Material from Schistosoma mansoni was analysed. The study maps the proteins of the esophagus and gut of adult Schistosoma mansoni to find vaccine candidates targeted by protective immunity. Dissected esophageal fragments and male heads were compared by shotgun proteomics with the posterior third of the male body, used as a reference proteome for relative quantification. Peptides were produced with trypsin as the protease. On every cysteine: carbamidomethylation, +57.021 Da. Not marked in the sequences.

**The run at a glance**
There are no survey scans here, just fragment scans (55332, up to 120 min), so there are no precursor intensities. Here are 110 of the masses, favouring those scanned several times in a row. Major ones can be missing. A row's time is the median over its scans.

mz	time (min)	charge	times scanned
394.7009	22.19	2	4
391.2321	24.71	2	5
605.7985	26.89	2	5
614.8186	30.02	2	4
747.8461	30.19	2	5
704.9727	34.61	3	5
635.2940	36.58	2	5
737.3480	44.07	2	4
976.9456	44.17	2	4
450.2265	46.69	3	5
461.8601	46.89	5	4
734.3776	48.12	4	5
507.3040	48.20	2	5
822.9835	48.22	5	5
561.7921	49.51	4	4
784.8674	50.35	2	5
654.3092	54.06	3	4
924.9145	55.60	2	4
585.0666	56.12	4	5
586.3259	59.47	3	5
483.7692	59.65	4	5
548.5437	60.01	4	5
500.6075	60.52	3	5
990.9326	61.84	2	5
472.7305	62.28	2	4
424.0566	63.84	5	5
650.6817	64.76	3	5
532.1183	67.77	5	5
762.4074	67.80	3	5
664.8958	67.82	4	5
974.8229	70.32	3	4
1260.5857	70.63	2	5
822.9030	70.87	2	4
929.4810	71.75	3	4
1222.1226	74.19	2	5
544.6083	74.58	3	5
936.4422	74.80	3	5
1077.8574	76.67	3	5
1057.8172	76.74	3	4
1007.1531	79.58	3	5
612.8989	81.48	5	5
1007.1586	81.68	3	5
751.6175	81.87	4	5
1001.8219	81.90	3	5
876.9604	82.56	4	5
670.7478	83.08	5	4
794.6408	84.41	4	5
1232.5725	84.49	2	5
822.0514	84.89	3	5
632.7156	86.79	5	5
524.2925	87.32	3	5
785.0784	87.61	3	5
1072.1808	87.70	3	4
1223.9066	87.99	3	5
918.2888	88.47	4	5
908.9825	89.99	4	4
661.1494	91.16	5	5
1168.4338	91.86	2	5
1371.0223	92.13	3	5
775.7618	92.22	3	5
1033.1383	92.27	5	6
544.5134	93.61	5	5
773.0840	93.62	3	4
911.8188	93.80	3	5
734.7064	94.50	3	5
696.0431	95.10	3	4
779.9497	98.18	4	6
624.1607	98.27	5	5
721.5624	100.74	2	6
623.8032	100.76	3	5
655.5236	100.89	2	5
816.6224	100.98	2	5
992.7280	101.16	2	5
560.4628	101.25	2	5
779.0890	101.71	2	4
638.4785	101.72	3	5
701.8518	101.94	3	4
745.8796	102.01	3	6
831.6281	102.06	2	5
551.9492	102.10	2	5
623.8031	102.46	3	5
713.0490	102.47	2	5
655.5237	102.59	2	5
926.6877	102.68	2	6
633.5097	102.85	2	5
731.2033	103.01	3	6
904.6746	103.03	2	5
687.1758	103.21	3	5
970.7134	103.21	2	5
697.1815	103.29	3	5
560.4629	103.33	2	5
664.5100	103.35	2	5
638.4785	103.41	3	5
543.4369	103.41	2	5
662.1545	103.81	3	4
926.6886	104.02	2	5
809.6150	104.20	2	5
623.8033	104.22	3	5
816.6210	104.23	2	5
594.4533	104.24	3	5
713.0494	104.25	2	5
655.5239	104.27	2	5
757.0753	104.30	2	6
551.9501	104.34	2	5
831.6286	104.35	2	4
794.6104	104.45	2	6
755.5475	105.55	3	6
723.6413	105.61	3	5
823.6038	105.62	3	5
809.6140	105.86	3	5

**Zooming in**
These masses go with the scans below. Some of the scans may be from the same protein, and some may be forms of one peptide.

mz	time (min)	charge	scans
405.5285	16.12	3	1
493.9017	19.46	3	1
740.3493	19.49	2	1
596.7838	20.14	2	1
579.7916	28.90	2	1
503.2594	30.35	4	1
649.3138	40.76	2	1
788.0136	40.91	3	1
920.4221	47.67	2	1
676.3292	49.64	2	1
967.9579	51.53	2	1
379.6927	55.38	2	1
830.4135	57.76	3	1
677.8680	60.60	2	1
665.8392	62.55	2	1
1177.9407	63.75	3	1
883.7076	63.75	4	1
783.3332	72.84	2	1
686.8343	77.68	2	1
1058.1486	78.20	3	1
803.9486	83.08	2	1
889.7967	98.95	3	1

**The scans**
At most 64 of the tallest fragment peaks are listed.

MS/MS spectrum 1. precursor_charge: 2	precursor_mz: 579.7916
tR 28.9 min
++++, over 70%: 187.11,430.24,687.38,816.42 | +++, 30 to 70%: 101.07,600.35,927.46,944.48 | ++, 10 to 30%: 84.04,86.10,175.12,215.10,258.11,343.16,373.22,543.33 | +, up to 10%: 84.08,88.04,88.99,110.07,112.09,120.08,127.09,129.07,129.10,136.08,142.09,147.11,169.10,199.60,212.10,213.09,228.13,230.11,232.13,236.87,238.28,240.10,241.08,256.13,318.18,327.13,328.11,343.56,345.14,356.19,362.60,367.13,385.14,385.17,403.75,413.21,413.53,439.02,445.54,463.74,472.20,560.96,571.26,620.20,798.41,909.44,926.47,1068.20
Marked peaks: 175.12 is y1 +R, 373.22 is y3 +PT, 430.24 is y4 +G, 543.33 is y5 +L, 600.35 is y6 +G, 687.38 is y7 +S, 816.42 is y8 +E, 944.48 is y9 +Q, 215.10 is b2 +DV, 343.16 is b3 +Q, 472.20 is b4 +E, 356.19 is y3-NH3, 413.21 is y4-NH3, 798.41 is y8-H2O, 926.47 is y9-H2O, 927.46 is y9-NH3, 463.74 is y9-H2O^2, 88.04 is a1, 187.11 is a2, 228.13 is int. VQ, 230.11 is int. QE-CO, 240.10 is int. QE-H2O, 256.13 is int. GPT, 258.11 is int. QE, 327.13 is int. QES-H2O, 345.14 is int. QES, 84.04 is imm(E-H2O), 86.10 is imm(L/I), 101.07 is imm(Q), 112.09 is imm(R-NH3)
Matches:
* DVQESGLGPTR	very high
Protein: FFD domain-containing protein (A0A5K4F8M9)

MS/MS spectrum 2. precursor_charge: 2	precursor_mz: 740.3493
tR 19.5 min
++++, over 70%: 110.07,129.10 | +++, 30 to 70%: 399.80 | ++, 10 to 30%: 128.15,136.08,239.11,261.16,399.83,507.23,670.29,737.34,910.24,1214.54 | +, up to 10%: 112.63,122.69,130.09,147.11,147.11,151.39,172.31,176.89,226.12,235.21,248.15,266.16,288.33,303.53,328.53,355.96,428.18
Marked peaks: 147.11 is y1 +K, 261.16 is y2 +N, 507.23 is y4 +MD, 670.29 is y5 +Y, 1214.54 is y10, 266.16 is b2 +HK, 129.10 is y1-H2O, 130.09 is y1-NH3, 248.15 is b2-H2O, 110.07 is imm(H), 136.08 is imm(Y)
Matches:
* HKNTETVYMDNK	high
Protein: PDZ domain-containing protein (A0A3Q0KKX8)

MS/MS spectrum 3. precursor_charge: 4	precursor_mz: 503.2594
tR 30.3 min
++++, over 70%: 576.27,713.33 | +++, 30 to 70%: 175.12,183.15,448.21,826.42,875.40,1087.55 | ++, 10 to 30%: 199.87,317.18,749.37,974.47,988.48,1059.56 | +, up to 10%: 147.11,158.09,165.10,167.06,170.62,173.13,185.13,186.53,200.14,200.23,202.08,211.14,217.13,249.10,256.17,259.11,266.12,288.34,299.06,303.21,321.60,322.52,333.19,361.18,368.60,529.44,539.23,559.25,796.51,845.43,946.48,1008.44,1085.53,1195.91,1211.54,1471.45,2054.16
Marked peaks: 175.12 is y1 +R, 361.18 is y3 +GE, 448.21 is y4 +S, 576.27 is y5 +Q, 713.33 is y6 +H, 826.42 is y7 +I, 211.14 is b2 +PI, 1085.53 is b9, 158.09 is y1-NH3, 559.25 is y5-NH3, 183.15 is a2, 202.08 is int. SN, 266.12 is int. HQ
Matches:
* PIEQRPYSNVIHQSGER	very high
Protein: Dynein light chain (G4LUC6)

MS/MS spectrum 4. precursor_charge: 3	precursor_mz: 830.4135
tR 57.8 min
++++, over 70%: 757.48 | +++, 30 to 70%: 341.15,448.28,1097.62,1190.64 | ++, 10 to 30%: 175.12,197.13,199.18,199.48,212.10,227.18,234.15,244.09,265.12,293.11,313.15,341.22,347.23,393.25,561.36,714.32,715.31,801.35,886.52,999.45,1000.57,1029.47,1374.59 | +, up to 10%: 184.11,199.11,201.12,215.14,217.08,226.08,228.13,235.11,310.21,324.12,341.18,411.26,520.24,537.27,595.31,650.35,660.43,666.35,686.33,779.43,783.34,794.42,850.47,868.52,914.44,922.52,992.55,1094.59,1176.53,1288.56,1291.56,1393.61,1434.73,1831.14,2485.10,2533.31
Marked peaks: 234.15 is y2 +SK, 347.23 is y3 +L, 448.28 is y4 +T, 561.36 is y5 +I, 660.43 is y6 +V, 757.48 is y7 +P, 886.52 is y8 +E, 1000.57 is y9 +N, 1097.62 is y10 +P, 293.11 is b2 +YE, 714.32 is b6, 801.35 is b7 +S, 914.44 is b8 +I, 1029.47 is b9 +D, 1176.53 is b10 +F, 1291.56 is b11 +D, 868.52 is y8-H2O, 783.34 is b7-H2O, 1374.59 is b12-H2O, 265.12 is a2, 686.33 is a6, 184.11 is int. PN-CO, 197.13 is int. PV, 199.11 is int. TP, 201.12 is int. SI, 212.10 is int. PN, 215.14 is int. IT, 217.08 is int. DT, 226.08 is int. NE-H2O, 228.13 is int. NL, 244.09 is int. NE, 310.21 is int. PVI, 313.15 is int. TPN, 341.15 is int. PNE, 411.26 is int. PVIT, 537.27 is int. PNEPV, 650.35 is int. PNEPVI
Matches:
* YEGNLHSIDFDTPNEPVITLSK	very high
Protein: FFD domain-containing protein (A0A5K4F8M9)

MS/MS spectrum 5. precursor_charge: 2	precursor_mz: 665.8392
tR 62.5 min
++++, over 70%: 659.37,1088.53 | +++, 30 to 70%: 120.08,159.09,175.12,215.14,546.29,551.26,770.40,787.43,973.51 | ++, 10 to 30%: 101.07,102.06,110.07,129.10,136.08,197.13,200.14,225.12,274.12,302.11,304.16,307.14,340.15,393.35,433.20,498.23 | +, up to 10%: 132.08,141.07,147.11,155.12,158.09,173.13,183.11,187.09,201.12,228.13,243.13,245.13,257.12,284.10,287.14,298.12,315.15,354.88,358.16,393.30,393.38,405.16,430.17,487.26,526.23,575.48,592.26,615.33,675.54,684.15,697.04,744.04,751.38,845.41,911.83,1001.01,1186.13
Marked peaks: 175.12 is y1 +R, 304.16 is y2 +E, 433.20 is y3 +E, 546.29 is y4 +L, 659.37 is y5 +I, 787.43 is y6 +Q, 973.51 is y7 +W, 487.26 is y7^2, 1088.53 is y8 +D, 243.13 is b2 +EI, 358.16 is b3 +D, 158.09 is y1-NH3, 287.14 is y2-NH3, 770.40 is y6-NH3, 225.12 is b2-H2O, 340.15 is b3-H2O, 526.23 is b4-H2O, 102.06 is a1, 215.14 is a2, 274.12 is int. DW-CO, 302.11 is int. DW, 315.15 is int. WQ, 430.17 is int. DWQ, 101.07 is imm(Q), 159.09 is imm(W)
Matches:
* EIDWQILEER	very high
Protein: protein kinase C (A0A3Q0KLX8)

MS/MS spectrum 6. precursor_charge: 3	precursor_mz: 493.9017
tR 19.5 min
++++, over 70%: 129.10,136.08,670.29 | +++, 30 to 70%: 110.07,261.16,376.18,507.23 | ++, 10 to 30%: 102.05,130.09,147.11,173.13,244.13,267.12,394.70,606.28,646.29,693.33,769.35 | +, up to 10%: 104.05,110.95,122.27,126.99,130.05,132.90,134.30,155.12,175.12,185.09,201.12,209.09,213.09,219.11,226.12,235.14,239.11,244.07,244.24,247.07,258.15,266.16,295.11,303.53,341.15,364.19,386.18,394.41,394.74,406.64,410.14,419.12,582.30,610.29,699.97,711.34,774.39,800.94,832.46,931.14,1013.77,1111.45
Same neutral mass as scan 2, in a different charge state and at about the same time. The peaks in common include that scan's b2, y1, y2, y4 and y5.
Marked peaks: 147.11 is y1 +K, 261.16 is y2 +N, 376.18 is y3 +D, 507.23 is y4 +M, 670.29 is y5 +Y, 769.35 is y6 +V, 266.16 is b2 +HK, 610.29 is b5 +NTE, 711.34 is b6 +T, 129.10 is y1-H2O, 130.09 is y1-NH3, 244.13 is y2-NH3, 693.33 is b6-H2O, 582.30 is a5, 173.13 is int. TV-CO, 201.12 is int. TV, 247.07 is int. MD, 267.12 is int. YM-CO, 295.11 is int. YM, 364.19 is int. TVY, 410.14 is int. YMD, 102.05 is imm(E), 104.05 is imm(M), 110.07 is imm(H), 136.08 is imm(Y)
Matches:
* HKNTETVYMDNK	very high
Protein: PDZ domain-containing protein (A0A3Q0KKX8)

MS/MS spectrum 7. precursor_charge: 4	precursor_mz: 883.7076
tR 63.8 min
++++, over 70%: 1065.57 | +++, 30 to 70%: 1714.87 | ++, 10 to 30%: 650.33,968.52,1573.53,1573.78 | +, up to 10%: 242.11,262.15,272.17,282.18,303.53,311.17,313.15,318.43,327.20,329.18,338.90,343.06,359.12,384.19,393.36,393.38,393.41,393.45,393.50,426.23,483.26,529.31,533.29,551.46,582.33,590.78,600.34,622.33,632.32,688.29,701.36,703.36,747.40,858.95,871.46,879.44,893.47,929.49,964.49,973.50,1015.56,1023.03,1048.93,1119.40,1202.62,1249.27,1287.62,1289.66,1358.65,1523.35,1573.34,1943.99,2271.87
Marked peaks: 262.15 is y2 +SR, 701.36 is y6, 871.46 is y8 +GL, 968.52 is y9 +P, 1065.57 is y10 +P, 533.29 is y10^2, 1202.62 is y11 +H, 1289.66 is y12 +S, 1714.87 is y17, 893.47 is y18^2 +A, 1943.99 is y20 +SA, 327.20 is b3 +VVQ, 600.34 is b6 +SSV, 747.40 is b7 +F, 483.26 is b5-H2O, 582.33 is b6-H2O, 1287.62 is b12-H2O, 1358.65 is b13-H2O, 242.11 is int. PGS, 311.17 is int. PVN, 313.15 is int. APGS, 329.18 is int. VSAA, 359.12 is int. NED, 426.23 is int. PGSAL
Matches:
* VVQSSVFLNEDSAIVSAAPGSALSHPPGLPVNESR	high
Protein: FFD domain-containing protein (A0A5K4F8M9)

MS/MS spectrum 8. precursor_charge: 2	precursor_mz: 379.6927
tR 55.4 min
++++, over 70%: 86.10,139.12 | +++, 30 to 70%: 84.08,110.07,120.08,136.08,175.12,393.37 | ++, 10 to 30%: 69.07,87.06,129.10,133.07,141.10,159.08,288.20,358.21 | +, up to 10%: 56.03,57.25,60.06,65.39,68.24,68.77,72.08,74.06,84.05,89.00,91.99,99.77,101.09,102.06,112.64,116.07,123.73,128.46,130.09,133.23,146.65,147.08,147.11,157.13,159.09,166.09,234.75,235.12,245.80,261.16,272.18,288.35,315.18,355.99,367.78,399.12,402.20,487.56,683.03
Marked peaks: no ion series assigned
Matches: not identified

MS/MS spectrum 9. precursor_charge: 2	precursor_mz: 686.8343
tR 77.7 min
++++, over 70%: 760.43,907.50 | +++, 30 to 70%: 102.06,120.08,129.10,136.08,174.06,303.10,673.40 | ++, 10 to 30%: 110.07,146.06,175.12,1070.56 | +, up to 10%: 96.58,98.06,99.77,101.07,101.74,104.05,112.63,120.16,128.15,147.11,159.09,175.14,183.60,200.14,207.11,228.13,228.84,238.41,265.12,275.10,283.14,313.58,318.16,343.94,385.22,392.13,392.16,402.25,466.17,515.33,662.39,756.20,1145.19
Marked peaks: 175.12 is y1 +R, 402.25 is y3 +NI, 515.33 is y4 +L, 673.40 is y6 +GT, 760.43 is y7 +S, 907.50 is y8 +F, 1070.56 is y9 +Y, 174.06 is b1 +[+42.0106]-M, 303.10 is b2 +E, 466.17 is b3 +Y, 385.22 is y3-NH3, 146.06 is a1, 200.14 is int. LN-CO, 228.13 is int. LN, 102.06 is imm(E), 104.05 is imm(M), 120.08 is imm(F), 136.08 is imm(Y)
Matches:
* [+42.0106]-MEYFSGTLNIR	very high
Protein: protein kinase C (A0A3Q0KLX8)

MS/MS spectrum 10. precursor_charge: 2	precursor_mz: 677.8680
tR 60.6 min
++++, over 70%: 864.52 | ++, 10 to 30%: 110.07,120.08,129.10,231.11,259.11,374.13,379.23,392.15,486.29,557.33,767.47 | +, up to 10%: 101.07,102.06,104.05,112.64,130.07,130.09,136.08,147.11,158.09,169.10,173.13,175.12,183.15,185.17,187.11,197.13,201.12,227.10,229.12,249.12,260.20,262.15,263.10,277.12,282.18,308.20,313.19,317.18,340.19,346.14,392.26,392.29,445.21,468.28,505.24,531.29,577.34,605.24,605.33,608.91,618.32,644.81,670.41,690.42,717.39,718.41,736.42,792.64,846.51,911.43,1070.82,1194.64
Marked peaks: 147.11 is y1 +K, 260.20 is y2 +L, 486.29 is y4 +PE, 557.33 is y5 +A, 670.41 is y6 +I, 767.47 is y7 +P, 864.52 is y8 +P, 277.12 is b2 +EF, 392.15 is b3 +D, 129.10 is y1-H2O, 130.09 is y1-NH3, 468.28 is y4-H2O, 846.51 is y8-H2O, 259.11 is b2-H2O, 374.13 is b3-H2O, 102.06 is a1, 249.12 is a2, 169.10 is int. AP, 197.13 is int. VP, 227.10 is int. PE, 263.10 is int. FD, 282.18 is int. PIA, 308.20 is int. PPI, 340.19 is int. PEL, 379.23 is int. PPIA, 605.33 is int. PPIAPE, 120.08 is imm(F)
Matches:
* EFDVPPIAPELK	very high
Protein: PDZ domain-containing protein (A0A3Q0KKX8)

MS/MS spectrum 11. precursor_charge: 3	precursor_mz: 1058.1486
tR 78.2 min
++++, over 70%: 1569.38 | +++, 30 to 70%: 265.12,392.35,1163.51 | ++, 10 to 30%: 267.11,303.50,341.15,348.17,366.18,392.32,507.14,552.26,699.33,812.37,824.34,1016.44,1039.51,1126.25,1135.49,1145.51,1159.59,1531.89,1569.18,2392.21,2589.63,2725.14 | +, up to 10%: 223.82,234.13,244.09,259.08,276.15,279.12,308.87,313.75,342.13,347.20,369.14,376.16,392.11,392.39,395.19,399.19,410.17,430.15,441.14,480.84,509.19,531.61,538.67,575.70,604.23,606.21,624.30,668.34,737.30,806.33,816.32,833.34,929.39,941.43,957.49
Marked peaks: no ion series assigned
Matches: unassigned

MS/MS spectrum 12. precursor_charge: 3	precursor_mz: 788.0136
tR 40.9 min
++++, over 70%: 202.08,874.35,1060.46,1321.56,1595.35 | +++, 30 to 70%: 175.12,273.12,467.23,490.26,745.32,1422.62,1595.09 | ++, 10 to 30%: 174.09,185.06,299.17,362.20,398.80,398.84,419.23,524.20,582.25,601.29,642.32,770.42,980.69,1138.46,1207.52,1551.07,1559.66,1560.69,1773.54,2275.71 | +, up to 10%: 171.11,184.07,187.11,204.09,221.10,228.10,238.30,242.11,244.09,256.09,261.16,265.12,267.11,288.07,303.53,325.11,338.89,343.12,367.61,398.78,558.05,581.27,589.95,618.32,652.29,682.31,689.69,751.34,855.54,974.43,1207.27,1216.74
Marked peaks: 175.12 is y1 +R, 467.23 is y3 +YE, 582.25 is y4 +D, 745.32 is y5 +Y, 874.35 is y6 +E, 1060.46 is y8 +SV, 1207.52 is y9 +F, 1321.56 is y10 +N, 1422.62 is y11 +T, 202.08 is b2 +SN, 273.12 is b3 +A, 184.07 is b2-H2O, 185.06 is b2-NH3, 256.09 is b3-NH3, 343.12 is b4-NH3, 174.09 is a2, 187.11 is int. SV, 244.09 is int. NE, 267.11 is int. EH
Matches:
* SNASTVNEHTNFSVEYDYER	very high
Protein: FFD domain-containing protein (A0A5K4F8M9)

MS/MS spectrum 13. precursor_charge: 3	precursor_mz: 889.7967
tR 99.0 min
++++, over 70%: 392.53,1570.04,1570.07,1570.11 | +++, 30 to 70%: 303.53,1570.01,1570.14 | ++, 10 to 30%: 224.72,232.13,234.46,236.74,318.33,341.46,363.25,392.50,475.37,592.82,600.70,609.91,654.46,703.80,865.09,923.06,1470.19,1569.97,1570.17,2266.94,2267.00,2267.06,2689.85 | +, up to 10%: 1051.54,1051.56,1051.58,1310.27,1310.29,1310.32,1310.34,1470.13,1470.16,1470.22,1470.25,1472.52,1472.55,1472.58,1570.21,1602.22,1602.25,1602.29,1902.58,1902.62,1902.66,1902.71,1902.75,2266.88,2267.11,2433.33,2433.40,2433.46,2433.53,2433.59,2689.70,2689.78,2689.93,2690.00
Marked peaks: no ion series assigned
Matches: no reliable match

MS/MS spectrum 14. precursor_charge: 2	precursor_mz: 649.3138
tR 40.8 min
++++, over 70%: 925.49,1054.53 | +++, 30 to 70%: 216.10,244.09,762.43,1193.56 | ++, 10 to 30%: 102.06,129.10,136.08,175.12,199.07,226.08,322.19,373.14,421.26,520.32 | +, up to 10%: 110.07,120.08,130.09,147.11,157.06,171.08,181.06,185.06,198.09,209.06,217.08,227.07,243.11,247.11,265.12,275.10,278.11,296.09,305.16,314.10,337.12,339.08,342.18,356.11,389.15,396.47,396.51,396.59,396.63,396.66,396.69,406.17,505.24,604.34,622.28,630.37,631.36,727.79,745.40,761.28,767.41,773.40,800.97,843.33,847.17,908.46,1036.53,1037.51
Marked peaks: 175.12 is y1 +R, 322.19 is y2 +F, 421.26 is y3 +V, 520.32 is y4 +V, 762.43 is y6 +NQ, 925.49 is y7 +Y, 1054.53 is y8 +E, 244.09 is b2 +NE, 373.14 is b3 +E, 305.16 is y2-NH3, 631.36 is y5-NH3, 745.40 is y6-NH3, 908.46 is y7-NH3, 1036.53 is y8-H2O, 1037.51 is y8-NH3, 226.08 is b2-H2O, 227.07 is b2-NH3, 356.11 is b3-NH3, 761.28 is b6-NH3, 216.10 is a2, 243.11 is int. NQ, 278.11 is int. YN, 342.18 is int. NQV, 406.17 is int. YNQ, 505.24 is int. YNQV, 102.06 is imm(E), 120.08 is imm(F), 136.08 is imm(Y)
Matches:
* NEEYNQVVFR	very high
Protein: FFD domain-containing protein (A0A5K4F8M9)

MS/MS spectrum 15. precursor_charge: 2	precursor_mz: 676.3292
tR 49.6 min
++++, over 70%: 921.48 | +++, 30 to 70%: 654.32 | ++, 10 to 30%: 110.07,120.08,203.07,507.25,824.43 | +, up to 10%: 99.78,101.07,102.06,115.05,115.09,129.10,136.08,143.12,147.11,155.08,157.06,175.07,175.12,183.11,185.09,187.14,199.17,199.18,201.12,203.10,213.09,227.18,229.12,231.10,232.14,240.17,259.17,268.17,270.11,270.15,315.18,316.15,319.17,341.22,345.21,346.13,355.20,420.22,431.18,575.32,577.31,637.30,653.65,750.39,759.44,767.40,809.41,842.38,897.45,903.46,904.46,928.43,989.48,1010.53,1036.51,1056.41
Marked peaks: 175.12 is y1 +R, 232.14 is y2 +G, 319.17 is y3 +S, 420.22 is y4 +T, 507.25 is y5 +S, 654.32 is y6 +F, 767.40 is y7 +I, 824.43 is y8 +G, 921.48 is y9 +P, 1036.51 is y10 +D, 203.07 is b2 +SD, 316.15 is b3 +I, 431.18 is b4 +D, 637.30 is y6-NH3, 750.39 is y7-NH3, 903.46 is y9-H2O, 904.46 is y9-NH3, 175.07 is a2, 155.08 is int. PG, 185.09 is int. DP-CO, 201.12 is int. DI-CO, 213.09 is int. DP, 229.12 is int. DI, 268.17 is int. PGI, 270.11 is int. DPG, 120.08 is imm(F)
Matches:
* SDIDPGIFSTSGR	very high
Protein: FFD domain-containing protein (A0A5K4F8M9)

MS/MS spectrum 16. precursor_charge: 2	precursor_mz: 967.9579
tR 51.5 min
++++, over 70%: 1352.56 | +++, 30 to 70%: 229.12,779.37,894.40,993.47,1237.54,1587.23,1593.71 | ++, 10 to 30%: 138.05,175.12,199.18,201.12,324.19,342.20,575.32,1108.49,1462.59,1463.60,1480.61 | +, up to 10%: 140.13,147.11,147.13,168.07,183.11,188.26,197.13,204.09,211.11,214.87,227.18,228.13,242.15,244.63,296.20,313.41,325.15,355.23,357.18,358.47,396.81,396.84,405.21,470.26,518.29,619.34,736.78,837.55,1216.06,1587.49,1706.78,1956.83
Marked peaks: 175.12 is y1 +R, 405.21 is y3 +TE, 518.29 is y4 +L, 619.34 is y5 +T, 779.37 is y6 +C, 894.40 is y7 +D, 993.47 is y8 +V, 1108.49 is y9 +D, 1237.54 is y10 +E, 1352.56 is y11 +D, 1593.71 is y13 +LQ, 1706.78 is y14 +I, 229.12 is b2 +EV, 342.20 is b3 +I, 1463.60 is y12-NH3, 211.11 is b2-H2O, 324.19 is b3-H2O, 201.12 is a2, 199.18 is int. IL-CO, 227.18 is int. IL, 242.15 is int. LQ, 355.23 is int. ILQ, 357.18 is int. LQD, 470.26 is int. ILQD
Matches:
* EVILQDEDVDCTLTER	very high
Protein: protein kinase C (A0A3Q0KLX8)

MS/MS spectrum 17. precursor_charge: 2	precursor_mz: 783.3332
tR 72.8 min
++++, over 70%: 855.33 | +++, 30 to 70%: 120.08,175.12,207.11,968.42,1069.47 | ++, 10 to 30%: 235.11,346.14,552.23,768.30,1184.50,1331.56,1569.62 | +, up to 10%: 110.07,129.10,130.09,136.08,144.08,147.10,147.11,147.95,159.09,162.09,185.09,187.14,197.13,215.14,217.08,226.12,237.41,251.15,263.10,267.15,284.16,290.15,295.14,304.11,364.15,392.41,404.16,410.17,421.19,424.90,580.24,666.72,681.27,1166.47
Marked peaks: 175.12 is y1 +R, 290.15 is y2 +D, 421.19 is y3 +M, 552.23 is y4 +M, 681.27 is y5 +E, 768.30 is y6 +S, 855.33 is y7 +S, 968.42 is y8 +I, 1069.47 is y9 +T, 1184.50 is y10 +D, 1331.56 is y11 +F, 235.11 is b2 +SF, 404.16 is y3-NH3, 1166.47 is y10-H2O, 580.24 is b5-H2O, 207.11 is a2, 187.14 is int. TI-CO, 197.13 is int. TI-H2O, 215.14 is int. TI, 217.08 is int. DT, 263.10 is int. FD, 267.15 is int. FF-CO, 295.14 is int. FF, 304.11 is int. SSE, 346.14 is int. FDT-H2O, 364.15 is int. FDT, 410.17 is int. FFD, 120.08 is imm(F)
Matches:
* SFFDTISSEMMDR	very high
Protein: FFD domain-containing protein (A0A5K4F8M9)

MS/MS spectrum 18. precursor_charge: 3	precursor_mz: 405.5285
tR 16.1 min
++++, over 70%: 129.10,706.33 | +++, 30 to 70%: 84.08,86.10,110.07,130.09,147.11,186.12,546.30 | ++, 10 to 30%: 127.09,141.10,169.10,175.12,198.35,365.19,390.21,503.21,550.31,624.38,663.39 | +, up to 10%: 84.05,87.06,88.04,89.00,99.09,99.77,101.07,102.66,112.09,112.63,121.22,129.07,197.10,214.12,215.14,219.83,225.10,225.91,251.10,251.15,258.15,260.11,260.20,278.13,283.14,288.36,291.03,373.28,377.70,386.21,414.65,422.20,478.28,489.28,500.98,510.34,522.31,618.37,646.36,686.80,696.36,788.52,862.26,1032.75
Marked peaks: 175.12 is y1 +R, 390.21 is y3 +NT, 489.28 is y4 +V, 546.30 is y5 +G, 706.33 is y6 +C, 422.20 is y7^2 +H, 214.12 is b2 +NV, 87.06 is a1, 186.12 is a2, 258.15 is int. VAS, 110.07 is imm(H), 112.09 is imm(R-NH3)
Matches:
* NVASHCGVNTR	very high
Protein: protein kinase C (A0A3Q0KLX8)
Likely also present: GKNHLIK, charge 2, m/z 405.25; its peaks: 147.11 is y1, 260.20 is y2, 373.28 is y3, 510.34 is y4, 550.31 is b5, 624.38 is y5, 663.39 is b6

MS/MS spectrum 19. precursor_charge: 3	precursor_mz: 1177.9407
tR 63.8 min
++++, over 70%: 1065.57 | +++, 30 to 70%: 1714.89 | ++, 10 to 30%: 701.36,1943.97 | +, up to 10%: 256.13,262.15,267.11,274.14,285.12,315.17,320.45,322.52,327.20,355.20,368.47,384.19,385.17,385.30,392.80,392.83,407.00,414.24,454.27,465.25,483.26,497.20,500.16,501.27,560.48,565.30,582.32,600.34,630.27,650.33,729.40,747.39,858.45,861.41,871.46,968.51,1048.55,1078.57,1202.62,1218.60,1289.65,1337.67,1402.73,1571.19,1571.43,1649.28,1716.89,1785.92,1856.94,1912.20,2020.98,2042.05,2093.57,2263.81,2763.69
Same neutral mass as scan 7, in a different charge state and at about the same time. Shared peaks include that scan's y6, y8, y9, y10, y11, y12, y17 and y20.
Marked peaks: 262.15 is y2 +SR, 701.36 is y6, 871.46 is y8 +GL, 968.51 is y9 +P, 1065.57 is y10 +P, 1202.62 is y11 +H, 1289.65 is y12 +S, 1402.73 is y13 +L, 1714.89 is y17, 1785.92 is y18 +A, 1856.94 is y19 +A, 1943.97 is y20 +S, 1078.57 is y22^2 +IV, 1716.89 is y34^2, 327.20 is b3 +VVQ, 414.24 is b4 +S, 501.27 is b5 +S, 600.34 is b6 +V, 747.39 is b7 +F, 1218.60 is b11, 1048.55 is y10-NH3, 483.26 is b5-H2O, 582.32 is b6-H2O, 729.40 is b7-H2O, 2042.05 is b21-NH3, 256.13 is int. SSV-H2O, 274.14 is int. SSV, 315.17 is int. VQS
Matches:
* VVQSSVFLNEDSAIVSAAPGSALSHPPGLPVNESR	very high
Protein: FFD domain-containing protein (A0A5K4F8M9)

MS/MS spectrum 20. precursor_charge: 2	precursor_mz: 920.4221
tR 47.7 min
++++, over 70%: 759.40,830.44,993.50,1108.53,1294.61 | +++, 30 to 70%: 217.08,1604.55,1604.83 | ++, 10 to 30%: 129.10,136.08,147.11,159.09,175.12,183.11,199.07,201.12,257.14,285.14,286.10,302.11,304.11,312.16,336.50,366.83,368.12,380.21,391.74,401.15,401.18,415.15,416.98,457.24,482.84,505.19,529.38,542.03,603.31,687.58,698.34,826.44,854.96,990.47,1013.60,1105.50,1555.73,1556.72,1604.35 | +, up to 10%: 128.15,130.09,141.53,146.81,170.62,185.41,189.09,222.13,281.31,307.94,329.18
Marked peaks: 147.11 is y1 +K, 603.31 is y5, 759.40 is y7 +GV, 830.44 is y8 +A, 993.50 is y9 +Y, 1108.53 is y10 +D, 1294.61 is y11 +W, 201.12 is b2 +IS, 129.10 is y1-H2O, 130.09 is y1-NH3, 329.18 is y3-NH3, 457.24 is y4-NH3, 183.11 is b2-H2O, 312.16 is b3-H2O, 189.09 is int. SE-CO, 199.07 is int. SE-H2O, 217.08 is int. SE, 286.10 is int. SES-H2O, 302.11 is int. WD, 304.11 is int. SES, 136.08 is imm(Y), 159.09 is imm(W)
Matches:
* ISESEWDYAGVEQQAK	very high
Protein: DNAj-related (A0A3Q0KMQ8)

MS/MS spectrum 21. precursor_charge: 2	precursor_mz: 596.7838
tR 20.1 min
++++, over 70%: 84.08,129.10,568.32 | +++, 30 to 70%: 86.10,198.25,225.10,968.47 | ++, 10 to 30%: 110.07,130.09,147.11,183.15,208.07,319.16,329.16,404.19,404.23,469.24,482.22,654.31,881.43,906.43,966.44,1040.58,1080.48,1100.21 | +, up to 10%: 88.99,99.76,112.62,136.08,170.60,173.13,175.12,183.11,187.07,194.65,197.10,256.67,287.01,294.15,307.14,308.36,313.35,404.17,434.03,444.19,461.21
Marked peaks: 147.11 is y1 +K, 319.16 is y3 +GD, 482.22 is y4 +Y, 654.31 is y6 +TA, 881.43 is y8 +NI, 968.47 is y9 +S, 225.10 is b2 +SH, 129.10 is y1-H2O, 130.09 is y1-NH3, 197.10 is a2, 84.08 is imm(K-NH3), 86.10 is imm(L/I), 110.07 is imm(H), 136.08 is imm(Y)
Matches:
* SHSNITAYGDK	very high
Protein: protein kinase C (A0A3Q0KLX8)

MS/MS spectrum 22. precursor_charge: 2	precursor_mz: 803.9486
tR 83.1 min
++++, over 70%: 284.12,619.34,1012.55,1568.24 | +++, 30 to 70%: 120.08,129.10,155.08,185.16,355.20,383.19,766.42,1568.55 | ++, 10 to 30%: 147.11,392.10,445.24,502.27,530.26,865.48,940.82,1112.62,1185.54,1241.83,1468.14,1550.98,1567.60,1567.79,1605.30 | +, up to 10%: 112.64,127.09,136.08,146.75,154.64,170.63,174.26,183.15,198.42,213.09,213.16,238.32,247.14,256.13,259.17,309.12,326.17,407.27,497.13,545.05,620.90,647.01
Marked peaks: 147.11 is y1 +K, 407.27 is y3 +LF, 619.34 is y5 +PD, 766.42 is y6 +F, 865.48 is y7 +V, 1012.55 is y8 +F, 213.16 is b2 +LV, 129.10 is y1-H2O, 185.16 is a2, 284.12 is int. PGE, 326.17 is int. PDL, 383.19 is int. VPGE, 530.26 is int. PGEVF, 120.08 is imm(F)
Matches:
* LVPGEVFVFPDLFK	very high
Protein: Large ribosomal subunit protein uL23m (A0A5K4FEH6)

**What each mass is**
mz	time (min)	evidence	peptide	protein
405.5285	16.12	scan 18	NVASHCGVNTR	protein kinase C (A0A3Q0KLX8)
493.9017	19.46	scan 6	HKNTETVYMDNK	PDZ domain-containing protein (A0A3Q0KKX8)
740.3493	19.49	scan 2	HKNTETVYMDNK	PDZ domain-containing protein (A0A3Q0KKX8)
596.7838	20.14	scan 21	SHSNITAYGDK	protein kinase C (A0A3Q0KLX8)
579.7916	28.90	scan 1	DVQESGLGPTR	FFD domain-containing protein (A0A5K4F8M9)
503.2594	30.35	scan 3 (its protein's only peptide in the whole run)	PIEQRPYSNVIHQSGER	Dynein light chain (G4LUC6) (rests on one peptide)
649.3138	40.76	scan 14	NEEYNQVVFR	FFD domain-containing protein (A0A5K4F8M9)
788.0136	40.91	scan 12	SNASTVNEHTNFSVEYDYER	FFD domain-containing protein (A0A5K4F8M9)
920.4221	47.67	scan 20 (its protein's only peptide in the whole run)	ISESEWDYAGVEQQAK	DNAj-related (A0A3Q0KMQ8) (rests on one peptide)
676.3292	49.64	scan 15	SDIDPGIFSTSGR	FFD domain-containing protein (A0A5K4F8M9)
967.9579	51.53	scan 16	EVILQDEDVDCTLTER	protein kinase C (A0A3Q0KLX8)
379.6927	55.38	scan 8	unknown	-
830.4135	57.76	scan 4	YEGNLHSIDFDTPNEPVITLSK	FFD domain-containing protein (A0A5K4F8M9)
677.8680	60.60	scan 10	EFDVPPIAPELK	PDZ domain-containing protein (A0A3Q0KKX8)
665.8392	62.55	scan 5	EIDWQILEER	protein kinase C (A0A3Q0KLX8)
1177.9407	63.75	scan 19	VVQSSVFLNEDSAIVSAAPGSALSHPPGLPVNESR	FFD domain-containing protein (A0A5K4F8M9)
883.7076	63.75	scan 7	VVQSSVFLNEDSAIVSAAPGSALSHPPGLPVNESR	FFD domain-containing protein (A0A5K4F8M9)
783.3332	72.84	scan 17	SFFDTISSEMMDR	FFD domain-containing protein (A0A5K4F8M9)
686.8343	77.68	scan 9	[+42.0106]-MEYFSGTLNIR	protein kinase C (A0A3Q0KLX8)
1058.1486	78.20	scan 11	unknown	-
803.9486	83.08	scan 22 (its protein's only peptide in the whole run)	LVPGEVFVFPDLFK	Large ribosomal subunit protein uL23m (A0A5K4FEH6) (rests on one peptide)
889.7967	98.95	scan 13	unknown	-

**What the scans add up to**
- Scans 1, 4, 7, 12, 14, 15, 17 and 19: 7 peptides of FFD domain-containing protein (A0A5K4F8M9). These scans cover residues 23-44, 63-72, 81-115, 192-204, 211-221, 307-326 and 374-386 of its 470 residues.
- Scans 2, 6 and 10: 2 peptides of PDZ domain-containing protein (A0A3Q0KKX8). These scans cover residues 87-98 and 217-228 of its 570 residues.
- Scans 5, 9, 16, 18 and 21: 5 peptides of protein kinase C (A0A3Q0KLX8). These scans cover residues 1-11, 290-300, 520-535, 748-757 and 940-950 of its 958 residues.